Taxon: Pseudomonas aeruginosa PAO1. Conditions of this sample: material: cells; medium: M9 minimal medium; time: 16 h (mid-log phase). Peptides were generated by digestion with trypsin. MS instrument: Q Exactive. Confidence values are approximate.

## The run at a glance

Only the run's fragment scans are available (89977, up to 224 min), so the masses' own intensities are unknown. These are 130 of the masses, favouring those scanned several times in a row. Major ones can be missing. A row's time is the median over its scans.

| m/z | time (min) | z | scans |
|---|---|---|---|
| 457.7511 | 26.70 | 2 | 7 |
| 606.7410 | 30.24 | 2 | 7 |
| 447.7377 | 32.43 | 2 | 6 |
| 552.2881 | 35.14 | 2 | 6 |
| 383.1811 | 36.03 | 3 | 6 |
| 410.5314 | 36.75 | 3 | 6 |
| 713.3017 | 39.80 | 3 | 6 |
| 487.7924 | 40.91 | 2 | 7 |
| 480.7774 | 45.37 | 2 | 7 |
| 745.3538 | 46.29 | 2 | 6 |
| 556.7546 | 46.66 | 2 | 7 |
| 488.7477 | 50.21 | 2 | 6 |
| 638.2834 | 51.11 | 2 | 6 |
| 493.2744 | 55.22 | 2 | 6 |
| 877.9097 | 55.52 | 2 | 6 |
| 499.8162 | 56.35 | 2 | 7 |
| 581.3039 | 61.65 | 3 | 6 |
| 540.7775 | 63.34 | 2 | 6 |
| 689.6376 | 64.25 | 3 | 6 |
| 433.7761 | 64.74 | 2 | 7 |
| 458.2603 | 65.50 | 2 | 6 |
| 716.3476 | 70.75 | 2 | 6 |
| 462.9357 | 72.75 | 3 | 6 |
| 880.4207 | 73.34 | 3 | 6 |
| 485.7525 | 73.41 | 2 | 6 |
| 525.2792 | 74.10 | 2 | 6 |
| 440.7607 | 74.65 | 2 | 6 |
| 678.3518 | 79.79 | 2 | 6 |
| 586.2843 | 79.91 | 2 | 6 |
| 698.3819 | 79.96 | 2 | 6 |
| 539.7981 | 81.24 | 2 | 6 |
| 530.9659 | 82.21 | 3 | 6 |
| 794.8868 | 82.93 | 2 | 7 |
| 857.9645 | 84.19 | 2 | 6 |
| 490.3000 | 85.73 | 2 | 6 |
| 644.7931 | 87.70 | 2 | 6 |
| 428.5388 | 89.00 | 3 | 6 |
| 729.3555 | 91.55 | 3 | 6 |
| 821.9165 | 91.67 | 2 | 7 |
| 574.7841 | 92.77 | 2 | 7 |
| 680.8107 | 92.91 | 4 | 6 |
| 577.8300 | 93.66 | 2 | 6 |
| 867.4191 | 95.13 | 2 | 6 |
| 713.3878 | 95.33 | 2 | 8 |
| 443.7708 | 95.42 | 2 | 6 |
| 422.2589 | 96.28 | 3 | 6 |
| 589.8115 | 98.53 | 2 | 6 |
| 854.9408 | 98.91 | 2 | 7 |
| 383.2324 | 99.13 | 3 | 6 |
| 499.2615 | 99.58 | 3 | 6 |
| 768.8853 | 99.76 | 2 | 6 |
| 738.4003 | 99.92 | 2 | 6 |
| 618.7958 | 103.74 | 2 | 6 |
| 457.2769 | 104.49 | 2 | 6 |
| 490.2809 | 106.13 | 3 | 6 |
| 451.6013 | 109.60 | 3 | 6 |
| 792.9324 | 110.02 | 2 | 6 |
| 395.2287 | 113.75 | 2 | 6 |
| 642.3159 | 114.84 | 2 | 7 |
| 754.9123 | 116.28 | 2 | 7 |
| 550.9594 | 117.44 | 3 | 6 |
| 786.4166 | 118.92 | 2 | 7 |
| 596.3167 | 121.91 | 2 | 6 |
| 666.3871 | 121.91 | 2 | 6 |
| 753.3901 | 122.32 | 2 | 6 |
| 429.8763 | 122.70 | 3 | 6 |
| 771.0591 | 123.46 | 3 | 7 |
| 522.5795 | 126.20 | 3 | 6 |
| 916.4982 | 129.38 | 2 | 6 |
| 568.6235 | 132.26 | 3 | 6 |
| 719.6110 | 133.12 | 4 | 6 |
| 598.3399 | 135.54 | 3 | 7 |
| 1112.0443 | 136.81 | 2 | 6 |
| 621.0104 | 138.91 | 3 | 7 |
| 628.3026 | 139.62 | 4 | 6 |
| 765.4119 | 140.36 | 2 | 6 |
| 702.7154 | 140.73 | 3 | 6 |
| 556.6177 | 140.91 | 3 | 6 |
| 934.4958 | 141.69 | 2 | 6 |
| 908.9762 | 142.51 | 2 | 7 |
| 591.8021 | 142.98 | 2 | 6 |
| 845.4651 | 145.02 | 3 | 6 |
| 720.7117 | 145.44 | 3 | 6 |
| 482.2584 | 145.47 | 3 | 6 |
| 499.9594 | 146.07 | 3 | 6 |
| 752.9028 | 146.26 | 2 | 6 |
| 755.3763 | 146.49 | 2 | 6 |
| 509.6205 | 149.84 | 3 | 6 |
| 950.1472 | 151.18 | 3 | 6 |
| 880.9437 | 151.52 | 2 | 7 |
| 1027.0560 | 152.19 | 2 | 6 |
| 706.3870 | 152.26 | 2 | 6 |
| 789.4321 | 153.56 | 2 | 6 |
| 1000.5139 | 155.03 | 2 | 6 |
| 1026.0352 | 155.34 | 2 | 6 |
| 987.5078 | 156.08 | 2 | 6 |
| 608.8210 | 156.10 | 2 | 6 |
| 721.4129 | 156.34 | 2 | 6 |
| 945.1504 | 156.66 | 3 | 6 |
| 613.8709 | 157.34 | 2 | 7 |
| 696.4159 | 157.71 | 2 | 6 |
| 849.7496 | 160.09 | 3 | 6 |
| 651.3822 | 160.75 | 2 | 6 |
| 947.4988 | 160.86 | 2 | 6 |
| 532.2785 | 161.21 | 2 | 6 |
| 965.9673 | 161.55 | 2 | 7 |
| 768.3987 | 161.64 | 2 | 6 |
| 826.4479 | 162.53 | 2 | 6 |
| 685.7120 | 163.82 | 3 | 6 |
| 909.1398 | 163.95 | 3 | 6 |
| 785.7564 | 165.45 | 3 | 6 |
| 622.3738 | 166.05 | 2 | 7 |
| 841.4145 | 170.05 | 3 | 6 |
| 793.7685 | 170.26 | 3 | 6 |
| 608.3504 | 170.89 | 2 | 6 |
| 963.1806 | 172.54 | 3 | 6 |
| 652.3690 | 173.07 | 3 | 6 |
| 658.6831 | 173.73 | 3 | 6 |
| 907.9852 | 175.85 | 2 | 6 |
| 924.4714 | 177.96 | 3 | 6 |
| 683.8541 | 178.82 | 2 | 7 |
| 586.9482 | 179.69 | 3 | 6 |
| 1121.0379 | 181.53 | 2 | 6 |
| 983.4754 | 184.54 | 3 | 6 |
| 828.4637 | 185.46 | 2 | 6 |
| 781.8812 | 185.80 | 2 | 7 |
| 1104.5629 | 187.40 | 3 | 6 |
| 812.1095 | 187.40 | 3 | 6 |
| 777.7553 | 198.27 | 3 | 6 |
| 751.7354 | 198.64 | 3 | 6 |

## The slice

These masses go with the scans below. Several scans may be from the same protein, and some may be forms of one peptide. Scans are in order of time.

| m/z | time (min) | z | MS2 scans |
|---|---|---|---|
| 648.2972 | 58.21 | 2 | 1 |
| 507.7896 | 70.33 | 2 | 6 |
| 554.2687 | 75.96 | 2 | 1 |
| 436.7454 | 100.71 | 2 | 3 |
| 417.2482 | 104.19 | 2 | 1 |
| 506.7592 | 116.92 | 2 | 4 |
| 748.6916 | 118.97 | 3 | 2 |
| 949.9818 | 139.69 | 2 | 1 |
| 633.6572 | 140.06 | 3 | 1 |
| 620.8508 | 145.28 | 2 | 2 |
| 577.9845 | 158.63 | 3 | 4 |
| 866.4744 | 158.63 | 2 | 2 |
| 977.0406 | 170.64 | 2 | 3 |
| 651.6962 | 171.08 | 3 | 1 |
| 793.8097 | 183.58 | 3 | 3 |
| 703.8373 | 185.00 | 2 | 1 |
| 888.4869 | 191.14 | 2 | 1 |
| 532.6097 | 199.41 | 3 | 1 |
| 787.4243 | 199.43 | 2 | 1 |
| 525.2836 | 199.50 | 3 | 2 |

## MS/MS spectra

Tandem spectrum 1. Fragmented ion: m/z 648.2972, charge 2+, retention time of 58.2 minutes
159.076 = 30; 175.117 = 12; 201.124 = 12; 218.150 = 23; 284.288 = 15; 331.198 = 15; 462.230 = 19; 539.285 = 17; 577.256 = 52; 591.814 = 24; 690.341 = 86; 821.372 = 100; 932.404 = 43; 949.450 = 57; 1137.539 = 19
Peaks accounted for: 159.076 = b2; 175.117 = y1; 462.230 = y4; 577.256 = y5; 690.341 = y6; 821.372 = y7; 932.404 = y8-NH3; 949.450 = y8; 1137.539 = y10
Match: SASTQMLDESAR
Assignment confidence: 99%
Also possible: none in contention

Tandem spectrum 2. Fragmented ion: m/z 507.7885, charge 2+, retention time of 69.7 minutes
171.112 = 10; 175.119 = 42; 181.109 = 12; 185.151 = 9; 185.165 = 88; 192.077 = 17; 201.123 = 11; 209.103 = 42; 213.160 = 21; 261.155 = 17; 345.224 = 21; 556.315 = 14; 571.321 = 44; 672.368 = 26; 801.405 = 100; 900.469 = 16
Peaks accounted for: 171.112 = internal-GL; 175.119 = y1; 185.165 = a2; 213.160 = b2; 345.224 = y3; 571.321 = y5; 672.368 = y6; 801.405 = y7; 900.469 = y8
Match: LVETPEGLR as its M+1 isotope
Assignment confidence: 99%
Also possible: none in contention

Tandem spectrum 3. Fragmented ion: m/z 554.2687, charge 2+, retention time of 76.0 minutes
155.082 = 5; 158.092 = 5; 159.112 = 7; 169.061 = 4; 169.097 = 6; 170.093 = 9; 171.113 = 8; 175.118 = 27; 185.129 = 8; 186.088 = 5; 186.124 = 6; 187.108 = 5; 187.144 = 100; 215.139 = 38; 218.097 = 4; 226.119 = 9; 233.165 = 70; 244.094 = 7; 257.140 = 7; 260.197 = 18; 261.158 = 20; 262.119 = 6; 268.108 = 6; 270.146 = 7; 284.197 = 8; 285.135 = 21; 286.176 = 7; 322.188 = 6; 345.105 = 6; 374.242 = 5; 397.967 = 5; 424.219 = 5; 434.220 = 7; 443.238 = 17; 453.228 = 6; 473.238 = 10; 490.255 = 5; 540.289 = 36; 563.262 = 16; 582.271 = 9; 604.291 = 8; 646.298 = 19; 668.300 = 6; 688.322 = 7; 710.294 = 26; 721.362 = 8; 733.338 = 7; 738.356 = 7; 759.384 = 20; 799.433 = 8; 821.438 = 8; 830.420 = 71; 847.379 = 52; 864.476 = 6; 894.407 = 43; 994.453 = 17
Peaks accounted for: 233.165 = a2; 260.197 = y2; 261.158 = b2; 345.105 = internal-NDD; 490.255 = y4; 604.291 = y5; 733.338 = y6; 847.379 = y7; 994.453 = y8
Match: LFNENDDLK
Assignment confidence: 99%
Also possible: none in contention

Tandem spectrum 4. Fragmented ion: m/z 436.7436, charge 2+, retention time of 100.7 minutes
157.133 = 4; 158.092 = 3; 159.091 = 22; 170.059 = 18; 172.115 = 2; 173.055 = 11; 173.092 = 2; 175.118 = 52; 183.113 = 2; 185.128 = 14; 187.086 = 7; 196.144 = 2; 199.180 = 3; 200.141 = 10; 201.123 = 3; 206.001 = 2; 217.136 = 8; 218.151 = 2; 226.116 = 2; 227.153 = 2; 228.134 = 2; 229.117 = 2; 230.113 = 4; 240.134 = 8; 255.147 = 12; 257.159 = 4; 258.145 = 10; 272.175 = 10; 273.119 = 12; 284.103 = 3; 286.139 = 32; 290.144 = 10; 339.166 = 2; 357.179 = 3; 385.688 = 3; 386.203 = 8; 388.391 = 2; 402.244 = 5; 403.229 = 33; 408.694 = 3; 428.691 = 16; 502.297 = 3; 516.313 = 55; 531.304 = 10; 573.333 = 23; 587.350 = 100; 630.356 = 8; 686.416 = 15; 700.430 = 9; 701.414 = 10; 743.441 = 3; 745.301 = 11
Peaks accounted for: 157.133 = internal-LA-CO; 158.092 = y1-NH3; 173.055 = b2; 175.118 = y1; 185.128 = internal-LA; 201.123 = internal-ID-CO; 229.117 = internal-ID; 258.145 = a3; 273.119 = y2-NH3; 286.139 = b3; 290.144 = y2; 339.166 = b4-H2O; 357.179 = b4; 386.203 = y3-NH3; 403.229 = y3; 516.313 = y4; 587.350 = y5; 700.430 = y6
Match: DGLALIDR
Assignment confidence: 99%
Also possible: none in contention

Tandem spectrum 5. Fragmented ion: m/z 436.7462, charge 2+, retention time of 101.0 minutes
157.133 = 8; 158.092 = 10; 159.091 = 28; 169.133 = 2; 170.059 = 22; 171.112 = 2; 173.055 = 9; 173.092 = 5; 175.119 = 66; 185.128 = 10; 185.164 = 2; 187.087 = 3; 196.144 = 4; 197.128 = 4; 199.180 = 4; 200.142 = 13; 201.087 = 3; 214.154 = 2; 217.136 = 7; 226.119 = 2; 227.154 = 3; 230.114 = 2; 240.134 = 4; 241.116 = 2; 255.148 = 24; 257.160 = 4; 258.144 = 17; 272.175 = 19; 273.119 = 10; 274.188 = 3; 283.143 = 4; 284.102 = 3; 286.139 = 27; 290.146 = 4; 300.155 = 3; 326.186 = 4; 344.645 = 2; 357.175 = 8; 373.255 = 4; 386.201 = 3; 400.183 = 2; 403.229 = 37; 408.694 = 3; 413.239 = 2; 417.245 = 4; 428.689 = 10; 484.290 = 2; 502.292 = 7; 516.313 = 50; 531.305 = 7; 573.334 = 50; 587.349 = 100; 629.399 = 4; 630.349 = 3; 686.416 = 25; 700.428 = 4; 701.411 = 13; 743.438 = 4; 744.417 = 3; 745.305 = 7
The same precursor as scan 4 and at about the same time. The peaks in common include scan 4's b3, b4, y1, y2, y3, y4, y5 and y6.
Peaks accounted for: 157.133 = internal-LA-CO; 158.092 = y1-NH3; 171.112 = internal-GL; 173.055 = b2; 175.119 = y1; 185.128 = internal-LA; 258.144 = a3; 273.119 = y2-NH3; 286.139 = b3; 290.146 = y2; 357.175 = b4; 386.201 = y3-NH3; 403.229 = y3; 413.239 = internal-ALID; 516.313 = y4; 587.349 = y5; 700.428 = y6
Match: DGLALIDR
Assignment confidence: 99%
Also possible: none in contention

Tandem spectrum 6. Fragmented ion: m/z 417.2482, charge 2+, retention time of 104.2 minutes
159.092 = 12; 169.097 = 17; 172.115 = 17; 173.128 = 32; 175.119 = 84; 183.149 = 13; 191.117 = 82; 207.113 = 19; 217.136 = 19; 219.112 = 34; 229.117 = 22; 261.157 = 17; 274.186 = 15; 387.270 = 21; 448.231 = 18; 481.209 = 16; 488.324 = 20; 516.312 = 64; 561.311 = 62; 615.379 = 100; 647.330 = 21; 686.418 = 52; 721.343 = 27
Peaks accounted for: 175.119 = y1; 191.117 = a2; 219.112 = b2; 229.117 = internal-VE; 274.186 = y2; 387.270 = y3; 516.312 = y4; 615.379 = y5; 686.418 = y6
Match: FAVELVR
Assignment confidence: 99%
Also possible: none in contention

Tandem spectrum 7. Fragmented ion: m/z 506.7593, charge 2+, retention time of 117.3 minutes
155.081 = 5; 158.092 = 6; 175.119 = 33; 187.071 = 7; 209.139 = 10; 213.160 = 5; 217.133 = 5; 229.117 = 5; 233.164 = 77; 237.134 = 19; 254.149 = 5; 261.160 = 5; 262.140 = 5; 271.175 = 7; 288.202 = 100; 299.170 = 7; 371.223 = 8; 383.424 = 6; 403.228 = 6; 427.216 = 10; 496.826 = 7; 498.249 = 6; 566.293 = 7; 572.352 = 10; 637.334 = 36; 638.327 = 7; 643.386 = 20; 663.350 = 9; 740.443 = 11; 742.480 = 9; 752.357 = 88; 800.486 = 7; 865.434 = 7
Peaks accounted for: 158.092 = y1-NH3; 175.119 = y1; 187.071 = internal-DA; 229.117 = internal-LD; 233.164 = a2; 261.160 = b2; 271.175 = y2-NH3; 288.202 = y2; 403.228 = y3; 498.249 = parent-NH3++; 566.293 = y4; 637.334 = y5; 752.357 = y6; 865.434 = y7
Match: FLDAYDLR
Assignment confidence: 99%
Also possible: none in contention
Probably mixed in: HVPTIDLPAGQIVR, charge 3, m/z 505.96; its peaks: 237.134 = b2; 572.352 = y5; 643.386 = y6; 663.350 = b6; 740.443 = y7

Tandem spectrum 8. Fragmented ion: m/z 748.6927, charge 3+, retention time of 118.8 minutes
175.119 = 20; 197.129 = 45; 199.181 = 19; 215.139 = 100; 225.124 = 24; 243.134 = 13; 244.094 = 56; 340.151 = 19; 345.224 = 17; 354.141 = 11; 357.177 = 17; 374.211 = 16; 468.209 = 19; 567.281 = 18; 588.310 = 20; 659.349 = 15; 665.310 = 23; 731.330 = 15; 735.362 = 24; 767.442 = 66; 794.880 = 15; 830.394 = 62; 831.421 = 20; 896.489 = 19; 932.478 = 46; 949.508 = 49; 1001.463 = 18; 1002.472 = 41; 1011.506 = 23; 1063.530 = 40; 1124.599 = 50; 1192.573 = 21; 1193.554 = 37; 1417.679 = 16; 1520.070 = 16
Peaks accounted for: 175.119 = y1; 215.139 = a2; 225.124 = b2-H2O; 243.134 = b2; 244.094 = internal-DQ; 340.151 = b3-H2O; 345.224 = y3; 354.141 = internal-SHE; 357.177 = internal-IDQ; 468.209 = b4-H2O; 567.281 = b5-H2O; 588.310 = y5; 659.349 = y6; 665.310 = y12++; 794.880 = y15++; 830.394 = y16++; 831.421 = y8; 932.478 = y9; 1001.463 = y19++; 1063.530 = y10; 1192.573 = y11
Match: EIDQVATASHEMTATAQDVAR
Assignment confidence: 99%
Also possible: none in contention

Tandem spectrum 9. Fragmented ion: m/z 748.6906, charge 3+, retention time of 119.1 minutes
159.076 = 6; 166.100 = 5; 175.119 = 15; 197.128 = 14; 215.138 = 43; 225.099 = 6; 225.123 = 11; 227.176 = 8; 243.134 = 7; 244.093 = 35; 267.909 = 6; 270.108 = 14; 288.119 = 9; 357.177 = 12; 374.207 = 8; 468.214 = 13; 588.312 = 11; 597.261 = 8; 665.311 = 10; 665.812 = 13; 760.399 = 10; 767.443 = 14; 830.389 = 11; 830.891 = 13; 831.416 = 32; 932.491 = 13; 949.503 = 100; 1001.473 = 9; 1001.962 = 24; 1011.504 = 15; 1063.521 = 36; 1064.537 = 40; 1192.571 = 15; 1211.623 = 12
Same precursor as scan 8 and at about the same time. The peaks in common include that scan's y5, y8, y9, y10, y11, y12++, y16++ and y19++.
Peaks accounted for: 175.119 = y1; 215.138 = a2; 225.123 = b2-H2O; 243.134 = b2; 357.177 = internal-IDQ; 468.214 = b4-H2O; 588.312 = y5; 665.311 = y12++; 665.812 = y12++ iso1; 760.399 = y7; 830.389 = y16++; 830.891 = y16++ iso1; 831.416 = y8; 932.491 = y9; 1001.473 = y19++; 1063.521 = y10; 1192.571 = y11
Match: EIDQVATASHEMTATAQDVAR
Assignment confidence: 99%
Also possible: none in contention

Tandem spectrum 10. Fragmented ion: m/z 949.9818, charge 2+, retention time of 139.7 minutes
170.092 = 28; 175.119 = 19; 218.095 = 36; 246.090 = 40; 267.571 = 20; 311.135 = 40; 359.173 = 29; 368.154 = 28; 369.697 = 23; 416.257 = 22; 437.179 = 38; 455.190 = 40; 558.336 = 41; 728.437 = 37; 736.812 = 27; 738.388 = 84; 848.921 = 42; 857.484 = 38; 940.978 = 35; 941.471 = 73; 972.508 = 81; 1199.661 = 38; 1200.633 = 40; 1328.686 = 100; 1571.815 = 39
Peaks accounted for: 175.119 = y1; 311.135 = b3-NH3; 368.154 = b4-NH3; 416.257 = y3; 455.190 = b5-NH3; 558.336 = y5; 728.437 = y7; 857.484 = y8; 940.978 = parent-H2O++; 941.471 = parent-NH3++; 972.508 = y9; 1199.661 = y11; 1328.686 = y12; 1571.815 = y15
Match: QAQGSVEQVDEAVAALQR
Assignment confidence: 99%
Also possible: none in contention

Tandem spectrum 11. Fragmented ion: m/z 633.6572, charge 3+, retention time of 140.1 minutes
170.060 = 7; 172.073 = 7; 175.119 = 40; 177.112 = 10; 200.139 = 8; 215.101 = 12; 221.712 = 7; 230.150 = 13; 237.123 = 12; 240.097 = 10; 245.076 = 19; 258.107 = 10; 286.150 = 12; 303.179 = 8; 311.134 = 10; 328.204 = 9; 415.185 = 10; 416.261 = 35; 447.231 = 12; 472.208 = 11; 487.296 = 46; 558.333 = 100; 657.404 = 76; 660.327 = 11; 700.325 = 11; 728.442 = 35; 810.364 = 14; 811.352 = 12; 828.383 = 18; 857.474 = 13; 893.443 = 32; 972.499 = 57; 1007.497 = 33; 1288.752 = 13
Same neutral mass as scan 10, at another charge and at about the same time. Recurring here: that scan's y1, y3, y5, y7, y8 and y9.
Peaks accounted for: 175.119 = y1; 215.101 = internal-VD; 240.097 = internal-EQ-H2O; 245.076 = internal-DE; 258.107 = internal-EQ; 286.150 = y2-NH3; 303.179 = y2; 311.134 = b3-NH3; 416.261 = y3; 472.208 = b5; 487.296 = y4; 558.333 = y5; 657.404 = y6; 700.325 = b7; 728.442 = y7; 810.364 = b8-H2O; 811.352 = b8-NH3; 828.383 = b8; 857.474 = y8; 972.499 = y9
Match: QAQGSVEQVDEAVAALQR
Assignment confidence: 99%
Also possible: none in contention

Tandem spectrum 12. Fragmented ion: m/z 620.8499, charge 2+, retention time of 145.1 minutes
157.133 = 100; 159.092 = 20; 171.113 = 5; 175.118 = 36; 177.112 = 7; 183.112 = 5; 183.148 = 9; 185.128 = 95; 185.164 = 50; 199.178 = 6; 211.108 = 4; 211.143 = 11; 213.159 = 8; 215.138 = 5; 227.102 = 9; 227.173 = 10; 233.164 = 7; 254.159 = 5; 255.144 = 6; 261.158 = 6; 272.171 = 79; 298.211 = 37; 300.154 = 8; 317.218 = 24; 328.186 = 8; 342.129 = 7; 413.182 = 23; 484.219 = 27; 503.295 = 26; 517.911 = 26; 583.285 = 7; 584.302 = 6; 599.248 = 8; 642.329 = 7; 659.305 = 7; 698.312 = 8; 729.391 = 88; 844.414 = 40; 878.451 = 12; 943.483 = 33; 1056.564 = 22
Peaks accounted for: 157.133 = a2; 159.092 = imm. W; 171.113 = internal-AV; 185.128 = b2; 185.164 = internal-LV-CO; 199.178 = internal-LL-CO; 213.159 = internal-LV; 227.102 = internal-PE; 227.173 = internal-LL; 298.211 = b3; 317.218 = y3; 328.186 = internal-LVD; 342.129 = internal-DPE; 413.182 = internal-PEW; 484.219 = internal-PEWA; 503.295 = y4; 583.285 = internal-PEWAV; 729.391 = y6; 844.414 = y7; 943.483 = y8; 1056.564 = y9
Match: ALLVDPEWAVK
Assignment confidence: 99%
Also possible: none in contention

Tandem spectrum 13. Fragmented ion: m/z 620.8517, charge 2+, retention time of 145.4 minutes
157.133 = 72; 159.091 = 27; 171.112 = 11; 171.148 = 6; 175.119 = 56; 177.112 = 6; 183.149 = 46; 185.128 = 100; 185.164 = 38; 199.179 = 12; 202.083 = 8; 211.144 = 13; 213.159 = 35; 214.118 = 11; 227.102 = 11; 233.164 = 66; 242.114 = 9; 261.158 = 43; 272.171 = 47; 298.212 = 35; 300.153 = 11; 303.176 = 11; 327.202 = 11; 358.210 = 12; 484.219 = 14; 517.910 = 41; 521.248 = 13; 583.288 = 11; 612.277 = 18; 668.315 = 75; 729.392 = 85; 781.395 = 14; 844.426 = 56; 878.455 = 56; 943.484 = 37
The same precursor as scan 12 and at about the same time. Recurring here: scan 12's b2, b3, y6, y7 and y8.
Peaks accounted for: 157.133 = a2; 159.091 = imm. W; 185.128 = b2; 298.212 = b3; 484.219 = internal-PEWA; 583.288 = internal-PEWAV; 729.392 = y6; 844.426 = y7; 943.484 = y8
Match: ALLVDPEWAVK
Assignment confidence: 90%
Also possible: none in contention

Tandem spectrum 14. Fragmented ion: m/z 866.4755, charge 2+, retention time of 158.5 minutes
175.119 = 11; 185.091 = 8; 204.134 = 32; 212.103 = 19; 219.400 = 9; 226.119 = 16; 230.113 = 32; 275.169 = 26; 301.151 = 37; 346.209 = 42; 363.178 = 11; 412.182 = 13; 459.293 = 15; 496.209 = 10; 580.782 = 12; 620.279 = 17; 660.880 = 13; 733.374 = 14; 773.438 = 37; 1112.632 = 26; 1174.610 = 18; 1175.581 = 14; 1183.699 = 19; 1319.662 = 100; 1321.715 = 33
Peaks accounted for: 204.134 = y2; 275.169 = y3; 346.209 = y4; 363.178 = internal-PQH; 412.182 = b4; 459.293 = y5; 580.782 = b11++; 620.279 = b6; 660.880 = y13++; 773.438 = y15++; 1183.699 = y12
Match: ADPQHAGELLQLLAAGK
Assignment confidence: 99%
Also possible: none in contention

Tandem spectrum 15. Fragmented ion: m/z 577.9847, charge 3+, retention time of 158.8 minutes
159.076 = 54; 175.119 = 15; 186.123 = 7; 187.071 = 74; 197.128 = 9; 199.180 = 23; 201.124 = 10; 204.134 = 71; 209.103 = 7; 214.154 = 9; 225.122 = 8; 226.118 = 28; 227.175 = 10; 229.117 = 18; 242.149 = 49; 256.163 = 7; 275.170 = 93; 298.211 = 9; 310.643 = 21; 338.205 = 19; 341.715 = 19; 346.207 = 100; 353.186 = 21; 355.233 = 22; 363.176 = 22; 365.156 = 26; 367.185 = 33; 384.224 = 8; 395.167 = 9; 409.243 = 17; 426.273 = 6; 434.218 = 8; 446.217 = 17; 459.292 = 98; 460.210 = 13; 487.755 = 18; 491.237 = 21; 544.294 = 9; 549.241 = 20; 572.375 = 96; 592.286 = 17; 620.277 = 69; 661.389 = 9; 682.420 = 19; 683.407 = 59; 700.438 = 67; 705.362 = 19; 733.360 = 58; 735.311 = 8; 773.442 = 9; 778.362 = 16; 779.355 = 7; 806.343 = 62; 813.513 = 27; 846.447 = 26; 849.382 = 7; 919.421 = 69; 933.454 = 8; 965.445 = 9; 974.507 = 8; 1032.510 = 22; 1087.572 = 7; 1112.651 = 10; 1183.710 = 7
Same neutral mass as scan 14, at another charge and at about the same time. Shared peaks include that scan's b6, y2, y3, y4, y5, y12 and y15++.
Peaks accounted for: 159.076 = a2; 186.123 = y2-H2O; 187.071 = b2; 199.180 = internal-LL-CO; 204.134 = y2; 209.103 = internal-HA; 214.154 = internal-LQ-CO; 226.118 = internal-PQ; 227.175 = internal-LL; 242.149 = internal-LQ; 256.163 = internal-LAA; 275.170 = y3; 298.211 = internal-LLA; 310.643 = b6++; 346.207 = y4; 355.233 = internal-LLQ; 363.176 = internal-PQH; 395.167 = internal-HAGE; 426.273 = internal-QLLA; 459.292 = y5; 491.237 = internal-PQHAG; 549.241 = b5; 572.375 = y6; 592.286 = a6; 620.277 = b6; 683.407 = y7-NH3; 700.438 = y7; 773.442 = y15++; 806.343 = b8; 813.513 = y8; 919.421 = b9; 1032.510 = b10; 1183.710 = y12
Match: ADPQHAGELLQLLAAGK
Assignment confidence: 99%
Also possible: none in contention

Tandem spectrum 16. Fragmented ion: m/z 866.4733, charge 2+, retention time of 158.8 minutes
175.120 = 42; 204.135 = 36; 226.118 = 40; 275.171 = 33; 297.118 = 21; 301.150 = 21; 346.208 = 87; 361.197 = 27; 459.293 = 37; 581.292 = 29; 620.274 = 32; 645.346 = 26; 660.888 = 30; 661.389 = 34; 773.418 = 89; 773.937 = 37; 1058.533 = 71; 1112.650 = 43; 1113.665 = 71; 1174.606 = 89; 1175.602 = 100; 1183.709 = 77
The same neutral mass as scan 15, at another charge and at about the same time. Recurring here: that scan's b6, y2, y3, y4, y5 and y12.
Peaks accounted for: 204.135 = y2; 275.171 = y3; 346.208 = y4; 459.293 = y5; 620.274 = b6; 660.888 = y13++; 661.389 = y13++ iso1; 1112.650 = y11; 1183.709 = y12
Match: ADPQHAGELLQLLAAGK
Assignment confidence: 90%
Also possible: none in contention

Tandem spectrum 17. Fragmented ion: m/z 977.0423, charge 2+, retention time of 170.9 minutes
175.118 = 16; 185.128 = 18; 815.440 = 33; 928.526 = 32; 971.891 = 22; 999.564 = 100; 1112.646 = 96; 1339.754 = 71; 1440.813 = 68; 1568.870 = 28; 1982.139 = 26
Peaks accounted for: 175.118 = y1; 185.128 = b2; 815.440 = y8; 928.526 = y9; 999.564 = y10; 1112.646 = y11; 1339.754 = y13; 1440.813 = y14; 1568.870 = y15
Match: AIAEQTNLLALNAAIEAAR
Assignment confidence: 99%
Also possible: none in contention

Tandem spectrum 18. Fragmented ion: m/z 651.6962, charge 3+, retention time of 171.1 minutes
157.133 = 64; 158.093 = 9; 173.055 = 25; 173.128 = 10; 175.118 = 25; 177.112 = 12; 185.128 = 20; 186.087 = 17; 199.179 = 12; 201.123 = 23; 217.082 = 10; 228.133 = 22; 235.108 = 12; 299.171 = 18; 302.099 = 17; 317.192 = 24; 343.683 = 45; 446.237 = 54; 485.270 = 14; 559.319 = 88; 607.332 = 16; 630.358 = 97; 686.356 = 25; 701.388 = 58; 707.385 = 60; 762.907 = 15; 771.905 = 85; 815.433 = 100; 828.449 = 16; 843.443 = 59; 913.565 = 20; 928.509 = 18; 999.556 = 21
The same neutral mass as scan 17, in a different charge state and at about the same time. Recurring here: that scan's b2, y1, y8, y9 and y10.
Peaks accounted for: 157.133 = a2; 158.093 = y1-NH3; 175.118 = y1; 185.128 = b2; 186.087 = internal-NA; 228.133 = internal-NL; 299.171 = internal-ALN; 317.192 = y3; 446.237 = y4; 559.319 = y5; 630.358 = y6; 701.388 = y7; 815.433 = y8; 928.509 = y9; 999.556 = y10
Match: AIAEQTNLLALNAAIEAAR
Assignment confidence: 99%
Also possible: none in contention

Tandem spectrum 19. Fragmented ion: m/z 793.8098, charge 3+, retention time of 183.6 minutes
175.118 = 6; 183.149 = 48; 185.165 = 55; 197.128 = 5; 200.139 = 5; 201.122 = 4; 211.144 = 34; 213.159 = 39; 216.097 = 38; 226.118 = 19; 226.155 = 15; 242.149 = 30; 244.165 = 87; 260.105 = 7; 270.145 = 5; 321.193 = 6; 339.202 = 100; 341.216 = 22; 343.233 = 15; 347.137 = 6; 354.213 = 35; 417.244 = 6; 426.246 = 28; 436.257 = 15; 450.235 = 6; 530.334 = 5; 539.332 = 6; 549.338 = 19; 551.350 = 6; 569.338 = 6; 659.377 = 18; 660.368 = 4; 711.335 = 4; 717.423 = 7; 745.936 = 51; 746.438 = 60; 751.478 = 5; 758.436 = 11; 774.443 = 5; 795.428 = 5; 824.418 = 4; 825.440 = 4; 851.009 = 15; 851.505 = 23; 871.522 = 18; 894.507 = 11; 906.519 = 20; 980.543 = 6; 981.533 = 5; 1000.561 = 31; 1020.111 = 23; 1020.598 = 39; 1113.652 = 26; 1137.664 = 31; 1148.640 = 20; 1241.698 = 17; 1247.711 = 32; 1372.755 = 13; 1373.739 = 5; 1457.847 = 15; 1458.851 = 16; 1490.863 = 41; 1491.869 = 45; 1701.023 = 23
Peaks accounted for: 185.165 = a2; 213.159 = b2; 226.118 = internal-PGA; 226.155 = y2-H2O; 244.165 = y2; 339.202 = internal-LQP; 341.216 = b3; 343.233 = y3; 354.213 = internal-PGAK; 436.257 = internal-PLQP; 549.338 = internal-PLQPI; 551.350 = b5; 569.338 = y10++; 745.936 = y14++; 746.438 = y14++ iso1; 851.009 = y16++; 851.505 = y16++ iso1; 906.519 = y17-NH3++; 1020.111 = y19++; 1137.664 = y10; 1490.863 = y14; 1491.869 = y14 iso1; 1701.023 = y16
Match: VLQPLQPIPGAKPWGVLLEVPK
Assignment confidence: 90%
Also possible: none in contention

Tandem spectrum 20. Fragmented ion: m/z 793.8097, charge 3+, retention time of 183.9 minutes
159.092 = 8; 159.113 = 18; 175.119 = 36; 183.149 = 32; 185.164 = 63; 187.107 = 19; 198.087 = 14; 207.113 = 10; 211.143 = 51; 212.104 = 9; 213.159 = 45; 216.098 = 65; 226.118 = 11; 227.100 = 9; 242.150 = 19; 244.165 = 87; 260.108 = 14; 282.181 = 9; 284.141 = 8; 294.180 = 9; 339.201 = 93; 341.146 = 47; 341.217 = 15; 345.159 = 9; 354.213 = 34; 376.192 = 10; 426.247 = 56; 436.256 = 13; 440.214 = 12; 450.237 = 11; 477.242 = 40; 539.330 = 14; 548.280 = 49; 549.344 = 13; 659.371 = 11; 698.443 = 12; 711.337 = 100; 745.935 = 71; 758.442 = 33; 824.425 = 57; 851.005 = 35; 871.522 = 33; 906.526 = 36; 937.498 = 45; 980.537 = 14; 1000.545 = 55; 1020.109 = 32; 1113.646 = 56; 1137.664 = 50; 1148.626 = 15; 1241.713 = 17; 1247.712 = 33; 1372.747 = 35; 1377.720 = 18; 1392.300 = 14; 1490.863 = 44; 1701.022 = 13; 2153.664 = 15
Same precursor as scan 19 and at about the same time. Recurring here: scan 19's b3, y2, y10, y14, y14++, y16, y16++ and y19++.
Peaks accounted for: 159.092 = imm. W; 185.164 = a2; 213.159 = b2; 226.118 = internal-PGA; 244.165 = y2; 339.201 = internal-LQP; 341.217 = b3; 354.213 = internal-PGAK; 436.256 = internal-PLQP; 698.443 = y6; 745.935 = y14++; 851.005 = y16++; 906.526 = y17-NH3++; 1020.109 = y19++; 1137.664 = y10; 1490.863 = y14; 1701.022 = y16
Match: VLQPLQPIPGAKPWGVLLEVPK
Assignment confidence: 90%
Also possible: none in contention
Probably mixed in: SVLDGSLEQAPENVLLYATSNR, charge 3, m/z 792.74; its peaks: 175.119 = y1; 187.107 = b2; 376.192 = y3; 477.242 = y4; 548.280 = y5; 711.337 = y6; 824.425 = y7

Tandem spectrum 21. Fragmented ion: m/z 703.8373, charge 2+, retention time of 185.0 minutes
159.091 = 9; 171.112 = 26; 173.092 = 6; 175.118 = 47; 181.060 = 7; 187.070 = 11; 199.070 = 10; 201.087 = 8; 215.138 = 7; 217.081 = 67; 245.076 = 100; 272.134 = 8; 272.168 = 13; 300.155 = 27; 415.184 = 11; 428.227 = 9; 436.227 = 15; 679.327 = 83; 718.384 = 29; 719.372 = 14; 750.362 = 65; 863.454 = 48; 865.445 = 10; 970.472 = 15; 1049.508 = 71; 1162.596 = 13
Peaks accounted for: 159.091 = imm. W; 171.112 = internal-LG; 175.118 = y1; 187.070 = internal-GE; 217.081 = a2; 245.076 = b2; 272.134 = y2-NH3; 300.155 = internal-ELG; 415.184 = b4; 428.227 = internal-LAGW; 436.227 = y3; 679.327 = y5; 750.362 = y6; 863.454 = y7; 1049.508 = y9; 1162.596 = y10
Match: DELGELAGWFNR
Assignment confidence: 99%
Also possible: none in contention

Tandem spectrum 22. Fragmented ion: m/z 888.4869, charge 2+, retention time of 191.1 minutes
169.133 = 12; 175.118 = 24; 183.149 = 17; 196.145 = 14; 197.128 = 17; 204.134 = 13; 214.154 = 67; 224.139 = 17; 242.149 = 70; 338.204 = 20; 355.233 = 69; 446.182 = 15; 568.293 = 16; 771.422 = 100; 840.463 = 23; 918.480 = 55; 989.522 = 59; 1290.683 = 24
Peaks accounted for: 204.134 = y2; 214.154 = a2; 224.139 = b2-H2O; 242.149 = b2; 338.204 = b3-NH3; 355.233 = b3; 568.293 = internal-PLELD; 771.422 = y7; 840.463 = b8-H2O; 918.480 = y8; 989.522 = y9; 1290.683 = y12
Match: QLLMTSIAFPLELDGK
Assignment confidence: 90%
Also possible: none in contention

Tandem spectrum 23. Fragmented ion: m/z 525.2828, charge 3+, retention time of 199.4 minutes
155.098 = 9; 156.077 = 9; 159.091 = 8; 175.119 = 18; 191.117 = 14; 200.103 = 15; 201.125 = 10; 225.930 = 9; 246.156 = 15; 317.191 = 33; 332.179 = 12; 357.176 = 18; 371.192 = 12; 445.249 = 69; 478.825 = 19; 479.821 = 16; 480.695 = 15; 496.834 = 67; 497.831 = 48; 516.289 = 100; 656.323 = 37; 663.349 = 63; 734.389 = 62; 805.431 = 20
Peaks accounted for: 175.119 = y1; 200.103 = internal-AQ; 246.156 = y2; 317.191 = y3; 332.179 = y6++; 357.176 = internal-DIQ; 371.192 = internal-IQE; 445.249 = y4; 516.289 = y5; 656.323 = b6; 663.349 = y6; 734.389 = y7; 805.431 = y8
Match: ADIQEVIAAFAQAAR
Assignment confidence: 99%
Also possible: none in contention

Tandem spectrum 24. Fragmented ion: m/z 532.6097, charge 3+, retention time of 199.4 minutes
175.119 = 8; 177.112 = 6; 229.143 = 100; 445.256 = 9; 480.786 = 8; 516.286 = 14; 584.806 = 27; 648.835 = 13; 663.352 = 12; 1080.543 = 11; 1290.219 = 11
Peaks accounted for: 175.119 = y1; 445.256 = y4; 516.286 = y5; 584.806 = y11++; 648.835 = y12++; 663.352 = y6; 1080.543 = b10
Match: ADIQEVIAAFAQAAR plus a sodium ion in place of a proton (+21.982 Da), site not determined
Assignment confidence: 40%
Also possible: none in contention

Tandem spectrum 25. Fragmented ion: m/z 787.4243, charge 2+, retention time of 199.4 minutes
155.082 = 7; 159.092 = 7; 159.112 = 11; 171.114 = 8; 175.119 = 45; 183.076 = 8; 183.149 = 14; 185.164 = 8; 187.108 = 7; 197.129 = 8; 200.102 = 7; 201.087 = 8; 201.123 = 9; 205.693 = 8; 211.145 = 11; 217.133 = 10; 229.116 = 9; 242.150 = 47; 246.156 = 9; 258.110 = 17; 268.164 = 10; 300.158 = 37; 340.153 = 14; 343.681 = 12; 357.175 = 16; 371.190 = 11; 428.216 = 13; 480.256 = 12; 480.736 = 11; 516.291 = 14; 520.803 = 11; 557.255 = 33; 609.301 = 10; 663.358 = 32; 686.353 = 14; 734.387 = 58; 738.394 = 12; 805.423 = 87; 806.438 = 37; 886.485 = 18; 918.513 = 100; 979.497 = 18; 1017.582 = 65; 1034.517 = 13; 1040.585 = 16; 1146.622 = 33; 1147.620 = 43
Same neutral mass as scan 23, at another charge and at about the same time. The peaks in common include that scan's y1, y2, y5, y6, y7 and y8.
Peaks accounted for: 175.119 = y1; 200.102 = internal-AQ; 201.123 = internal-DI-CO; 229.116 = internal-DI; 242.150 = internal-IQ; 246.156 = y2; 258.110 = internal-QE; 300.158 = b3; 357.175 = internal-DIQ; 371.190 = internal-IQE; 428.216 = b4; 516.291 = y5; 557.255 = b5; 663.358 = y6; 734.387 = y7; 805.423 = y8; 918.513 = y9; 1017.582 = y10; 1146.622 = y11; 1147.620 = y11 iso1
Match: ADIQEVIAAFAQAAR
Assignment confidence: 90%
Also possible: none in contention

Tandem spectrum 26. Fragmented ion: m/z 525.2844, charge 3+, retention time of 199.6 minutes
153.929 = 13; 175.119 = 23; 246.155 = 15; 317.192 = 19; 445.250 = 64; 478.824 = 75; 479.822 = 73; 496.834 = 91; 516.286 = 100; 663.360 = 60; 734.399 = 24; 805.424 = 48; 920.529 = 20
The same neutral mass as scan 25, at another charge and at about the same time. Recurring here: that scan's y1, y2, y5, y6, y7 and y8.
Peaks accounted for: 175.119 = y1; 246.155 = y2; 317.192 = y3; 445.250 = y4; 516.286 = y5; 663.360 = y6; 734.399 = y7; 805.424 = y8
Match: ADIQEVIAAFAQAAR
Assignment confidence: 99%
Also possible: none in contention

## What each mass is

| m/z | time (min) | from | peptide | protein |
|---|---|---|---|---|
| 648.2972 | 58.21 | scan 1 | SASTQMLDESAR | tlpQ |
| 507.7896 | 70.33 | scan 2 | LVETPEGLR as its M+1 isotope | Probable oxidoreductase (Q9I5A0) |
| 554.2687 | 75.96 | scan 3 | LFNENDDLK | tlpQ |
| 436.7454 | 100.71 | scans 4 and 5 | DGLALIDR | tlpQ |
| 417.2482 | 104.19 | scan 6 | FAVELVR | Probable oxidoreductase (Q9I5A0) |
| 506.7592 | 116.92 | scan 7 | FLDAYDLR | tlpQ |
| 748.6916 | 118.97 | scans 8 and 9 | EIDQVATASHEMTATAQDVAR | tlpQ |
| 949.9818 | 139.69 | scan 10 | QAQGSVEQVDEAVAALQR | tlpQ |
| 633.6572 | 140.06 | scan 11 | QAQGSVEQVDEAVAALQR | tlpQ |
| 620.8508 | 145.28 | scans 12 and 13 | ALLVDPEWAVK | Probable oxidoreductase (Q9I5A0) |
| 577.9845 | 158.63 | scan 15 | ADPQHAGELLQLLAAGK | tlpQ |
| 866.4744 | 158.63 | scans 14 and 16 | ADPQHAGELLQLLAAGK | tlpQ |
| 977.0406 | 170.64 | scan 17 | AIAEQTNLLALNAAIEAAR | tlpQ |
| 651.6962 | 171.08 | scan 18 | AIAEQTNLLALNAAIEAAR | tlpQ |
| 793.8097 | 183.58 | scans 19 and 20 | VLQPLQPIPGAKPWGVLLEVPK | tlpQ |
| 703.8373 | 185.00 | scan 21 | DELGELAGWFNR | tlpQ |
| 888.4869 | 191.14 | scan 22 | QLLMTSIAFPLELDGK | tlpQ |
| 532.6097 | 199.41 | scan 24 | ADIQEVIAAFAQAAR + a sodium ion in place of a proton (+21.982 Da) (site open) (only a guess) | Probable oxidoreductase (Q9I5A0), if the peptide is right |
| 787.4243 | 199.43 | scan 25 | ADIQEVIAAFAQAAR | Probable oxidoreductase (Q9I5A0) |
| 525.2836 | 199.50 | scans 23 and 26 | ADIQEVIAAFAQAAR | Probable oxidoreductase (Q9I5A0) |

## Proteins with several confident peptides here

- Scans 1, 3, 4, 5, 7, 8, 9, 10, 11, 14, 15, 16, 17, 18, 19, 20, 21 and 22: 11 peptides of Methyl-accepting chemotaxis protein TlpQ (tlpQ, Q9I0I4). These scans cover residues 44-55, 98-105, 216-231, 289-305, 308-338, 416-427, 470-490, 508-515, 553-571 and 624-641 of its 714 residues.
- Scans 2, 6, 12, 13, 23, 25 and 26: 4 peptides of Probable oxidoreductase (PA0840, Q9I5A0). These scans cover residues 144-158, 203-209, 237-245 and 339-349 of its 370 residues. Scan 24 may belong here too.